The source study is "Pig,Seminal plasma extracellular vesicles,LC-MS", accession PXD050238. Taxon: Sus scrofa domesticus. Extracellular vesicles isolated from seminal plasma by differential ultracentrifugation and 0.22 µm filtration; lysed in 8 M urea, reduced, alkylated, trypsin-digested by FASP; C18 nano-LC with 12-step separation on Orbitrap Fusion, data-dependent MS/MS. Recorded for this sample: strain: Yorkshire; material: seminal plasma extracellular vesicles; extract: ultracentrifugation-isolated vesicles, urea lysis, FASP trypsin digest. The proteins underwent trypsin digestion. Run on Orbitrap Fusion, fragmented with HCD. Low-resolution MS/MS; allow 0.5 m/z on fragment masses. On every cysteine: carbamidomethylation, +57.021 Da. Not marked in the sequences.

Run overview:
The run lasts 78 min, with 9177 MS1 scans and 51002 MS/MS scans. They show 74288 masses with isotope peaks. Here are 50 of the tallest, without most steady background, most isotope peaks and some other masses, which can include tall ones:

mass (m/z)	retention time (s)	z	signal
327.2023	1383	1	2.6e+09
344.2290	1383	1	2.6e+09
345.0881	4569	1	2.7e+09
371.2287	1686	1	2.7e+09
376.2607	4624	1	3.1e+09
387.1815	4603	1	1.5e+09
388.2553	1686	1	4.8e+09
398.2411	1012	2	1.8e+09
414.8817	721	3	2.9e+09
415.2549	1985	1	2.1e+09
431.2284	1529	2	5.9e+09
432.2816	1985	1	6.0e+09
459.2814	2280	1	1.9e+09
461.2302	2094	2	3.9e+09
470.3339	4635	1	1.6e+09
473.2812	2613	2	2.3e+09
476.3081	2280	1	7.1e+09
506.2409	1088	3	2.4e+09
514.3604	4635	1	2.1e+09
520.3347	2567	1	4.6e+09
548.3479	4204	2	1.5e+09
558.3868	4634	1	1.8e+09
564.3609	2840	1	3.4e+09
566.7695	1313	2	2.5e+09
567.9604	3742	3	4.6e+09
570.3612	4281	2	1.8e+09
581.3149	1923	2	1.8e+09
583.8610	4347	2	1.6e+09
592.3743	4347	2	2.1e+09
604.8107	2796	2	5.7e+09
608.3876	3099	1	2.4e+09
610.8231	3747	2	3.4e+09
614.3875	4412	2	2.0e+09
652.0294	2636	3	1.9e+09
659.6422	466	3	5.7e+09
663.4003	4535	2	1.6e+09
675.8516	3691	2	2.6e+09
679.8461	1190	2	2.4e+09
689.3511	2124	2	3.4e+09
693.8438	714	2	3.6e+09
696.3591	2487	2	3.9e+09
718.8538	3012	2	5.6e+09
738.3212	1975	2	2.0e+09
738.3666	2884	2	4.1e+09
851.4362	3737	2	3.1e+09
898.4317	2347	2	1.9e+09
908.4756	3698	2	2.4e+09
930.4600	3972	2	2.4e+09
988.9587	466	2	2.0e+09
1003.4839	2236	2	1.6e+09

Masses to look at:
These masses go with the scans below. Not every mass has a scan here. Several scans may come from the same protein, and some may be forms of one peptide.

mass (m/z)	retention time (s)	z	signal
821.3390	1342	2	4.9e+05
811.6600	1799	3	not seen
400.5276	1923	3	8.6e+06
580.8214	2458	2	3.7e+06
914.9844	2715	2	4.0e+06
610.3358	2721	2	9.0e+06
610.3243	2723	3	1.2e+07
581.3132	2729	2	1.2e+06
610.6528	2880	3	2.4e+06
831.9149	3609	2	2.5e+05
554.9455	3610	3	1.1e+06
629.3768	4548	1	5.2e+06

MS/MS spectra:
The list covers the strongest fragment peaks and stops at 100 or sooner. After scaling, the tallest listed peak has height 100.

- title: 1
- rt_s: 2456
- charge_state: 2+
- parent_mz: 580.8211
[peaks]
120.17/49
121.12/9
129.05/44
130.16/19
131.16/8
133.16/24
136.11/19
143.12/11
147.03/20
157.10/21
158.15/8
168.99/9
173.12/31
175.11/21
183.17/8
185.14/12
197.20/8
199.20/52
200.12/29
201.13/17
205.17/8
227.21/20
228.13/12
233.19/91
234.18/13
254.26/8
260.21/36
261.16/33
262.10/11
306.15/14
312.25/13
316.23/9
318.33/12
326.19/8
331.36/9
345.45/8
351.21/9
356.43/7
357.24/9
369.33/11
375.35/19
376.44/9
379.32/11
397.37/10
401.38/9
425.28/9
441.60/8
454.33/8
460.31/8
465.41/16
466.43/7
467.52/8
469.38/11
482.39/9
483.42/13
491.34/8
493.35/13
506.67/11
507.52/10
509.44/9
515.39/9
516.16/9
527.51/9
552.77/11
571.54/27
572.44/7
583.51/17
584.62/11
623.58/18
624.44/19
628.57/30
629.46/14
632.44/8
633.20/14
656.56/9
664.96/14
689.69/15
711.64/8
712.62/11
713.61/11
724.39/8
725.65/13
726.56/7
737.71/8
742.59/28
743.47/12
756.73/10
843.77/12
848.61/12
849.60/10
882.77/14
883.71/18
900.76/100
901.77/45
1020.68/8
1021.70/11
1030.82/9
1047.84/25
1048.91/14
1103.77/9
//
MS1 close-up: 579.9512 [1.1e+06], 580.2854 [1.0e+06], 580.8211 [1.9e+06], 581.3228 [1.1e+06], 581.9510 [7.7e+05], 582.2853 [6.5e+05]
Peptide matches: {"IFGTNGPVDLK": "99%"}
Ion assignments: 260.21 (y2), 375.35 (y3), 571.54 (y5), 628.57 (y6), 742.59 (y7), 843.77 (y8), 900.76 (y9), 1047.84 (y10), 318.33 (b3), 401.38 (b4-H2O), 233.19 (a2), 120.17 (imm F), 629.46 (y6 iso1), 743.47 (y7 iso1), 901.77 (y9 iso1), 1048.91 (y10 iso1)

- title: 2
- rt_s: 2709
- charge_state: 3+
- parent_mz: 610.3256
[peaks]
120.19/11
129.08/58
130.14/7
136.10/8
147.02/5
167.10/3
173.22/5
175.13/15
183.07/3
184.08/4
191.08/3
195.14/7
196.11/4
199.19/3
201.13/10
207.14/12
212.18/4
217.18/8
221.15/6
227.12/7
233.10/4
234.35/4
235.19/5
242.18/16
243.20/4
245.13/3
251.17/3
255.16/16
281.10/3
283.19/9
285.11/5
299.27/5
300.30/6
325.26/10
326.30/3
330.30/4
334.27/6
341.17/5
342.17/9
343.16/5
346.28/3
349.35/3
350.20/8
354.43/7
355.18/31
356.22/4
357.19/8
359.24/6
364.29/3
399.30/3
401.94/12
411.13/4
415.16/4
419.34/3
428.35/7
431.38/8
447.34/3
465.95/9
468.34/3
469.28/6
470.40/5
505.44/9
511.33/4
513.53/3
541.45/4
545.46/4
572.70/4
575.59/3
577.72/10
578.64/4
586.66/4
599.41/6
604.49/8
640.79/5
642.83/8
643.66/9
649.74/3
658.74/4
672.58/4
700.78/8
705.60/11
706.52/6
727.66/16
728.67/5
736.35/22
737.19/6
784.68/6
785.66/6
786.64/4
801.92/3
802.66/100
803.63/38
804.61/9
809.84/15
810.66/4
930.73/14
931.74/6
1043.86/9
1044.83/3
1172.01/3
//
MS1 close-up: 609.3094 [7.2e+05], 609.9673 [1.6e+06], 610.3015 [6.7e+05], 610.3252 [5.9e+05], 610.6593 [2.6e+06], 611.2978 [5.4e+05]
Peptide matches: {"NPFAN(+0.98)IQLKPTVTNDR": "95%"}
Ion assignments: 505.44 (y4), 705.60 (y6), 802.66 (y7), 401.94 (y7++), 930.73 (y8), 465.95 (y8++), 1043.86 (y9), 700.78 (y12++), 736.35 (y13++), 809.84 (y14++), 545.46 (b5), 577.72 (y10-H2O++), 120.19 (imm F), 706.52 (y6 iso1), 803.63 (y7 iso1), 931.74 (y8 iso1), 1044.83 (y9 iso1)

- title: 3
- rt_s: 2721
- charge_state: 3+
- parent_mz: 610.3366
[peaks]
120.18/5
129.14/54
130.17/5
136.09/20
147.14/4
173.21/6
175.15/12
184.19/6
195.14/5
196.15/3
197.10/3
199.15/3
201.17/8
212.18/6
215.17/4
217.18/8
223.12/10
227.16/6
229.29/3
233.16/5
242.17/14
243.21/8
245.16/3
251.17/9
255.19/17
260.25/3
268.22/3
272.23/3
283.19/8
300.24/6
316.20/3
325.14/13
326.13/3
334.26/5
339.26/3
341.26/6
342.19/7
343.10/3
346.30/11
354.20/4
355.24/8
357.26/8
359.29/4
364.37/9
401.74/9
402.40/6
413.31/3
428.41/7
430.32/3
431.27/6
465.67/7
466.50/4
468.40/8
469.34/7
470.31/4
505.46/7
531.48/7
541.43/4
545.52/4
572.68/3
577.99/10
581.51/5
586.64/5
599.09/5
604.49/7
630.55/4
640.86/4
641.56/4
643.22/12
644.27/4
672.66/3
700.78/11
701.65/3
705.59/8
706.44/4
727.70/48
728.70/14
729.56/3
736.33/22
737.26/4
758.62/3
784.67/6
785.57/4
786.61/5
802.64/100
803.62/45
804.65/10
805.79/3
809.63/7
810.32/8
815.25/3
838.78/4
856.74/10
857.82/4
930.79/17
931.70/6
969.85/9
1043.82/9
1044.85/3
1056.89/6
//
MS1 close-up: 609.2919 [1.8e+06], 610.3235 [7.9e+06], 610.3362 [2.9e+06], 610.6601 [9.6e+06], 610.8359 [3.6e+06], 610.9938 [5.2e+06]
The same precursor as scan 2 and at about the same time. The peaks in common include that scan's b5, y4, y6, y7, y8, y9, y12++ and y13++.
Peptide matches: {"NPFAN(+0.98)IQLKPTVTNDR": "80%", "NPFANIQ(+0.98)LKPTVTNDR": "10%"}
Ion assignments, taking the likeliest candidate: 175.15 (y1), 505.46 (y4), 705.59 (y6), 802.64 (y7), 930.79 (y8), 1043.82 (y9), 643.22 (y11++), 700.78 (y12++), 736.33 (y13++), 212.18 (b2), 359.29 (b3), 430.32 (b4), 545.52 (b5), 786.61 (b7), 120.18 (imm F), 706.44 (y6 iso1), 803.62 (y7 iso1), 931.70 (y8 iso1), 1044.85 (y9 iso1)

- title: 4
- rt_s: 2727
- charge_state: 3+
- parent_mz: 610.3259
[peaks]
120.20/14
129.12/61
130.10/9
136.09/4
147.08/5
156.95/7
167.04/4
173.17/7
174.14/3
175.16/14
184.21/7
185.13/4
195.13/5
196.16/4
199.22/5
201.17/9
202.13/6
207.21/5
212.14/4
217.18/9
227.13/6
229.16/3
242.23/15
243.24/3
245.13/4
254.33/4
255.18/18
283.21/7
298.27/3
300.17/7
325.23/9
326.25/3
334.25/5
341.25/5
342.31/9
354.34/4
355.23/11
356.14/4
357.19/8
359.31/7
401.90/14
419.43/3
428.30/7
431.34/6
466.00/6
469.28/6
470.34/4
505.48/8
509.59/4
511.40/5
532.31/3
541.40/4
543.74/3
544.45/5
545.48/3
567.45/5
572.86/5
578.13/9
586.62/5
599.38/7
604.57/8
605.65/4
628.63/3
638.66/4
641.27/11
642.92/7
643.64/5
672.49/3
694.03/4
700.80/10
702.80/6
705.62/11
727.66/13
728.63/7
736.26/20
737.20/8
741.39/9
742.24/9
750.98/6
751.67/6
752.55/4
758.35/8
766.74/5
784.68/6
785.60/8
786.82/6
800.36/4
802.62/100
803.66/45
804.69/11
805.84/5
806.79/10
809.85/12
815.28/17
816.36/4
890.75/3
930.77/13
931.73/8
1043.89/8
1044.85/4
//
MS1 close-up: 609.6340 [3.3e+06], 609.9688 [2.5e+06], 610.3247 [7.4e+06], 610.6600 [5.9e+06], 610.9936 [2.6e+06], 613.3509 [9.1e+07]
Same precursor as scan 2 and at about the same time. The peaks in common include that scan's y6, y7, y7++, y8, y9, y12++, y13++ and y14++.
Peptide matches: {"NPFAN(+0.98)IQLKPTVTNDR": "95%"}
Ion assignments: 175.16 (y1), 505.48 (y4), 705.62 (y6), 802.62 (y7), 401.90 (y7++), 930.77 (y8), 1043.89 (y9), 700.80 (y12++), 736.26 (y13++), 809.85 (y14++), 359.31 (b3), 342.31 (b3-NH3), 120.20 (imm F), 803.66 (y7 iso1), 931.73 (y8 iso1), 1044.85 (y9 iso1)

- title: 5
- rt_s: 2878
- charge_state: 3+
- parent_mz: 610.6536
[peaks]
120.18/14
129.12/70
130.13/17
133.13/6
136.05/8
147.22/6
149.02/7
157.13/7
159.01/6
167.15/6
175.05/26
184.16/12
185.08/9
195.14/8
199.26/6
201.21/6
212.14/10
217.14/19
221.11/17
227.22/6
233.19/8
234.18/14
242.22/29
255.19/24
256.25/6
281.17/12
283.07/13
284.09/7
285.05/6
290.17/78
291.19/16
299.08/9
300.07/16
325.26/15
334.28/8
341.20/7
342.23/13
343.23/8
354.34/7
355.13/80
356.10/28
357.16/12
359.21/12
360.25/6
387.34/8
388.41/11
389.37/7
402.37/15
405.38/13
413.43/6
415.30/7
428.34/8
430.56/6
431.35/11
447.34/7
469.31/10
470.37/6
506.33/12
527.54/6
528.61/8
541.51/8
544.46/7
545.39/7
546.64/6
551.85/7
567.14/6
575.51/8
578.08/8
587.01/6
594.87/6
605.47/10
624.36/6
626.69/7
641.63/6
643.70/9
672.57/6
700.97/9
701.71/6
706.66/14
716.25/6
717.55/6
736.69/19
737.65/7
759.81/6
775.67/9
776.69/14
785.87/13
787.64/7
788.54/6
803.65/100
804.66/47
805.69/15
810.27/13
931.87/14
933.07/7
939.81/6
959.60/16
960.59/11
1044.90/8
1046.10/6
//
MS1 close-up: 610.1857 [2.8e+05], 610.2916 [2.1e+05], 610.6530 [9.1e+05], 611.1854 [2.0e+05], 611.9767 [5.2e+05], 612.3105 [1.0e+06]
Against scan 4, this peptide measures about 0.98 Da heavier. The peaks in common include that scan's b3, y12++, y13++ and y14++.
Peptide matches: {"NPFAN(+0.98)IQLKPTVTN(+0.98)DR": "85%", "NPFANIQ(+0.98)LKPTVTN(+0.98)DR": "10%"}
Too few site-determining ions to place the modification firmly.
Ion assignments, taking the likeliest candidate: 290.17 (y2), 405.38 (y3), 506.33 (y4), 605.47 (y5), 706.66 (y6), 803.65 (y7), 931.87 (y8), 1044.90 (y9), 587.01 (y10++), 643.70 (y11++), 700.97 (y12++), 736.69 (y13++), 810.27 (y14++), 212.14 (b2), 359.21 (b3), 430.56 (b4), 387.34 (y3-H2O), 388.41 (y3-NH3), 413.43 (b4-NH3), 402.37 (y7++ or a4), 120.18 (imm F), 804.66 (y7 iso1), 933.07 (y8 iso1), 1046.10 (y9 iso1)

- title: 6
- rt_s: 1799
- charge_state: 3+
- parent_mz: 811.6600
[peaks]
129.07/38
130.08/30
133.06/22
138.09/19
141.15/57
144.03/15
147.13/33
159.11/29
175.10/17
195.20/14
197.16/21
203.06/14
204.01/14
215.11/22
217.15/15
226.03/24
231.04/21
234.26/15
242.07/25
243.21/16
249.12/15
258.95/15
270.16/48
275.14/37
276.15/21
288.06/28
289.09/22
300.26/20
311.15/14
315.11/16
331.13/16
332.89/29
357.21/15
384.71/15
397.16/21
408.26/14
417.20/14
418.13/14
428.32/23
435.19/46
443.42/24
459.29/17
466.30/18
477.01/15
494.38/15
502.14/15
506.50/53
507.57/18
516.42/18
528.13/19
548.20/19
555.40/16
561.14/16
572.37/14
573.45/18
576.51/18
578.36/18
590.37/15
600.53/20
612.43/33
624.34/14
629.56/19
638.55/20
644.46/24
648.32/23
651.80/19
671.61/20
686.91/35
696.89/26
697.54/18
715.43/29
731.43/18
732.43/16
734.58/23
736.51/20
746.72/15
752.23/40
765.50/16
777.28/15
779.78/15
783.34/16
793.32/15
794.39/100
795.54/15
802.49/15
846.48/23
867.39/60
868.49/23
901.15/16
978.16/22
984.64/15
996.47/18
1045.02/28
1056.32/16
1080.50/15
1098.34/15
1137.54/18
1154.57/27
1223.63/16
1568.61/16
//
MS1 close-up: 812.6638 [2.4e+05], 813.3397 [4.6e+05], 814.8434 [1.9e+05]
Peptide matches: {"GTELDCGIETDSGTEDDMACQK picked at isotope +1": "99%"}
Ion assignments: 147.13 (y1), 275.14 (y2), 435.19 (y3), 506.50 (y4), 752.23 (y6), 867.39 (y7), 996.47 (y8), 1154.57 (y10), 159.11 (b2), 288.06 (b3), 516.42 (b5), 846.48 (b8), 783.34 (b15++), 129.07 (y1-H2O), 417.20 (y3-H2O), 612.43 (y11-H2O++), 141.15 (b2-H2O), 270.16 (b3-H2O), 507.57 (y4 iso1), 868.49 (y7 iso1)

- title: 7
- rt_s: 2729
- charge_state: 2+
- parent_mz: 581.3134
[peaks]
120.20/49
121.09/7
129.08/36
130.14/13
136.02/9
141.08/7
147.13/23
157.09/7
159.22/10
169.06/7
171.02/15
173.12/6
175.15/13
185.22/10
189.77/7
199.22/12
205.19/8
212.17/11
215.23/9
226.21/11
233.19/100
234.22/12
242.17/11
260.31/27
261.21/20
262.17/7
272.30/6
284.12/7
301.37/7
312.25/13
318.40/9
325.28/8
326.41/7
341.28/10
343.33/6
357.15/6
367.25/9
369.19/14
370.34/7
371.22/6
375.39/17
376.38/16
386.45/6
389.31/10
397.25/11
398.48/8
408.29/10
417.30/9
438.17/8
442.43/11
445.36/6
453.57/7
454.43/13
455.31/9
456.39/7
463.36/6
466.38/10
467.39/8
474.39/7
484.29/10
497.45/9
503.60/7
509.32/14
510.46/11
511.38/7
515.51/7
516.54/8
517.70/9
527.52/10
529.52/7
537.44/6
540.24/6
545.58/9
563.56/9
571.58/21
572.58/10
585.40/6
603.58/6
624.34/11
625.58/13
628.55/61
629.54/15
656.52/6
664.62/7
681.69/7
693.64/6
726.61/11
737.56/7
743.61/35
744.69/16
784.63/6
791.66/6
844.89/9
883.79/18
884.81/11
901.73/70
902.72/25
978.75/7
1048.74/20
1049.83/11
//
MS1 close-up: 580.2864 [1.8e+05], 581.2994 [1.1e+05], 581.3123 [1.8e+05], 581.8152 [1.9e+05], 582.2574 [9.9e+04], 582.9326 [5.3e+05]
Compared with scan 1, the neutral mass is about 0.98 Da heavier. Shared peaks include scan 1's b3, y2, y3, y5 and y6.
Peptide matches: {"IFGTN(+0.98)GPVDLK": "95%"}
Ion assignments: 147.13 (y1), 260.31 (y2), 375.39 (y3), 474.39 (y4), 571.58 (y5), 628.55 (y6), 743.61 (y7), 901.73 (y9), 1048.74 (y10), 318.40 (b3), 233.19 (a2), 120.20 (imm F), 629.54 (y6 iso1), 744.69 (y7 iso1), 1049.83 (y10 iso1)

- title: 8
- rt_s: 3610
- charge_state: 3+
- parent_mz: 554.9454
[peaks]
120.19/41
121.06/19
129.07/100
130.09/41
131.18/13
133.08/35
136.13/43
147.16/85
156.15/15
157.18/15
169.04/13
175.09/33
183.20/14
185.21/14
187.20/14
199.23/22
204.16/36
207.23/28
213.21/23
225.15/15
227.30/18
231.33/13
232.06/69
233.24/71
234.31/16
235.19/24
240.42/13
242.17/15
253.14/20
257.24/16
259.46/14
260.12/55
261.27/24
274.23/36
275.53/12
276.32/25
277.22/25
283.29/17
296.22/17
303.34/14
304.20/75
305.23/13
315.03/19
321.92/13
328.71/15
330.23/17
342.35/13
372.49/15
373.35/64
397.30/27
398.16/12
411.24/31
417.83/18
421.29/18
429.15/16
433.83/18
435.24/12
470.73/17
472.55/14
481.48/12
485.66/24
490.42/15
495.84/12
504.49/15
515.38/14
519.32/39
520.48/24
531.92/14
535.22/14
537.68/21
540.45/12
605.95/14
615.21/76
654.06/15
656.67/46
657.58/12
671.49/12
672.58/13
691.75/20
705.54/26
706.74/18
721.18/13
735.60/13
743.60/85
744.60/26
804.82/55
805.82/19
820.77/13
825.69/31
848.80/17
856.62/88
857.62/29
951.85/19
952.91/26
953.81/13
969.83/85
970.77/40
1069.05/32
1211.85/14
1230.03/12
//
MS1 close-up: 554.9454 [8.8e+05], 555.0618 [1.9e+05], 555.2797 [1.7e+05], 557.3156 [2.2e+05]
Peptide matches: {"SSFICVLLSHGEEGK": "99%"}
Ion assignments: 147.16 (y1), 204.16 (y2), 232.06 (y4++), 519.32 (y5), 656.67 (y6), 743.60 (y7), 372.49 (y7++), 856.62 (y8), 429.15 (y8++), 969.83 (y9), 485.66 (y9++), 535.22 (y10++), 615.21 (y11++), 671.49 (y12++), 175.09 (b2), 504.49 (b9++), 157.18 (b2-H2O), 120.19 (imm F), 657.58 (y6 iso1), 744.60 (y7 iso1), 857.62 (y8 iso1), 970.77 (y9 iso1)

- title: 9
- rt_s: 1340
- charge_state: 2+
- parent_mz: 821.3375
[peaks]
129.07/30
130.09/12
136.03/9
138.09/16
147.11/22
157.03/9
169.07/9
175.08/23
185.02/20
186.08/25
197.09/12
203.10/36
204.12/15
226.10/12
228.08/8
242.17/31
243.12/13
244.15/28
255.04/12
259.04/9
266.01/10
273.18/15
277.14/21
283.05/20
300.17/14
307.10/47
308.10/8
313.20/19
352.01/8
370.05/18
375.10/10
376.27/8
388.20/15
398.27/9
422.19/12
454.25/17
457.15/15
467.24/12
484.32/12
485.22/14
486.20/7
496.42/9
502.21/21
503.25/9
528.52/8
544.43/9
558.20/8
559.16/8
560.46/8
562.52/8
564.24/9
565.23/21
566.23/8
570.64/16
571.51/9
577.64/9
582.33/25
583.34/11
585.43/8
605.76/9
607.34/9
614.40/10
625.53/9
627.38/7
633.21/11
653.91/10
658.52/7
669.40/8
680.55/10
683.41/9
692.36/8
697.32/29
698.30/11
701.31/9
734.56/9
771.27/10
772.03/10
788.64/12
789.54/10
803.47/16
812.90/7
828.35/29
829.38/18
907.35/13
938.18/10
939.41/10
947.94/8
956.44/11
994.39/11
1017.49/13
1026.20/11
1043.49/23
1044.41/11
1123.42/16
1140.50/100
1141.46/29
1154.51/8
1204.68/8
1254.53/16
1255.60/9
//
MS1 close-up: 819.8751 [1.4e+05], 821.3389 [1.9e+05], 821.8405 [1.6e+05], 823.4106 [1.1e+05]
Peptide matches: {"DSGQNPSQMDQFCK": "99%"}
Ion assignments: 147.11 (y1), 307.10 (y2), 454.25 (y3), 582.33 (y4), 697.32 (y5), 828.35 (y6), 956.44 (y7), 1043.49 (y8), 1140.50 (y9), 1254.53 (y10), 203.10 (b2), 388.20 (b4), 502.21 (b5), 129.07 (y1-H2O), 564.24 (y4-H2O), 565.23 (y4-NH3), 939.41 (y7-NH3), 185.02 (b2-H2O), 242.17 (b3-H2O), 485.22 (b5-NH3), 175.08 (a2), 503.25 (b5 iso1), 566.23 (y4-NH3 iso1), 583.34 (y4 iso1), 698.30 (y5 iso1), 829.38 (y6 iso1), 1044.41 (y8 iso1), 1141.46 (y9 iso1), 1255.60 (y10 iso1)

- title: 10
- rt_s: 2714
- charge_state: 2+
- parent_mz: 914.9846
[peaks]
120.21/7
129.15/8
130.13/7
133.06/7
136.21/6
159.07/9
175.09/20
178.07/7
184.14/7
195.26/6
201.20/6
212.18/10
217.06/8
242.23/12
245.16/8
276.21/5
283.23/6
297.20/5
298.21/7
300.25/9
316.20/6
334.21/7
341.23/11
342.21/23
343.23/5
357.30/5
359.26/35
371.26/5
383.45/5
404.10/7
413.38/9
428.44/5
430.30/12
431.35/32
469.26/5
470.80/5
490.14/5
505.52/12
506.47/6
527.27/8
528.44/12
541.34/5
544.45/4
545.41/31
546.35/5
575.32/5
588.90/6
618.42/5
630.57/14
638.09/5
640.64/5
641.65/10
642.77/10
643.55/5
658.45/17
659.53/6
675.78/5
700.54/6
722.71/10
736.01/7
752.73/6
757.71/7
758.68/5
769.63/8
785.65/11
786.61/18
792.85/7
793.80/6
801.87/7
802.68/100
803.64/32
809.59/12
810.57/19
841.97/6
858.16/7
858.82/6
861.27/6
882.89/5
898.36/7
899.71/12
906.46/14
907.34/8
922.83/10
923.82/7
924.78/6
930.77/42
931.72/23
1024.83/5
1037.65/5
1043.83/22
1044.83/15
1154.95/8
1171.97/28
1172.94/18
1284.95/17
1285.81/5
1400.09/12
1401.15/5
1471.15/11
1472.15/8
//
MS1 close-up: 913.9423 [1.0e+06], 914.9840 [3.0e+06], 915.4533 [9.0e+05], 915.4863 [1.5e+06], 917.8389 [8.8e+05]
The same neutral mass as scan 2, at another charge and at about the same time. The peaks in common include scan 2's b5, y4, y7, y8, y9 and y14++.
Peptide matches: {"NPFAN(+0.98)IQLKPTVTNDR": "98%"}
Ion assignments: 175.09 (y1), 505.52 (y4), 802.68 (y7), 930.77 (y8), 1043.83 (y9), 1171.97 (y10), 1284.95 (y11), 1400.09 (y12), 1471.15 (y13), 809.59 (y14++), 858.16 (y15++), 212.18 (b2), 359.26 (b3), 430.30 (b4), 545.41 (b5), 658.45 (b6), 786.61 (b7), 899.71 (b8), 785.65 (y7-NH3), 1154.95 (y10-NH3), 195.26 (b2-NH3), 341.23 (b3-H2O), 342.21 (b3-NH3), 413.38 (b4-NH3), 527.27 (b5-H2O), 528.44 (b5-NH3), 640.64 (b6-H2O), 641.65 (b6-NH3), 769.63 (b7-NH3), 630.57 (a6), 906.46 (prec-H2O++), 120.21 (imm F), 546.35 (b5 iso1), 659.53 (b6 iso1), 803.64 (y7 iso1), 931.72 (y8 iso1), 1044.83 (y9 iso1), 1172.94 (y10 iso1), 1285.81 (y11 iso1), 1401.15 (y12 iso1), 1472.15 (y13 iso1)

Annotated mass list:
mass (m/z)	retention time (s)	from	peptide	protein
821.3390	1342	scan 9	DSGQNPSQMDQFCK	RAB32
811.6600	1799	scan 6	GTELDCGIETDSGTEDDMACQK picked at isotope +1	CASP3
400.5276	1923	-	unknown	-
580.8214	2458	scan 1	IFGTNGPVDLK	CASP3
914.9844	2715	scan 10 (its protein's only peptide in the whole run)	NPFAN(+0.98)IQLKPTVTNDR	BAR/IMD domain-containing adapter protein 2 (A0A480HME1) (rests on one peptide)
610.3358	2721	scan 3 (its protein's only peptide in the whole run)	NPFAN(+0.98)IQLKPTVTNDR (uncertain)	BAR/IMD domain-containing adapter protein 2 (A0A480HME1) (rests on one peptide)
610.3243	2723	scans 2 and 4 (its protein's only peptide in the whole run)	NPFAN(+0.98)IQLKPTVTNDR	BAR/IMD domain-containing adapter protein 2 (A0A480HME1) (rests on one peptide)
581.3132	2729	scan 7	IFGTN(+0.98)GPVDLK	CASP3
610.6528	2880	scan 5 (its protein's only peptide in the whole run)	NPFAN(+0.98)IQLKPTVTN(+0.98)DR (site uncertain)	BAR/IMD domain-containing adapter protein 2 (A0A480HME1) (rests on one peptide)
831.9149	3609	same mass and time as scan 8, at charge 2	SSFICVLLSHGEEGK	CASP3
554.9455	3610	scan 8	SSFICVLLSHGEEGK	CASP3
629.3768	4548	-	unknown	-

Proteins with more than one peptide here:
- Scans 1, 6, 7 and 8: 3 peptides of Caspase-3 (CASP3, Q95ND5). These scans cover residues 112-137 and 165-186 of its 277 residues.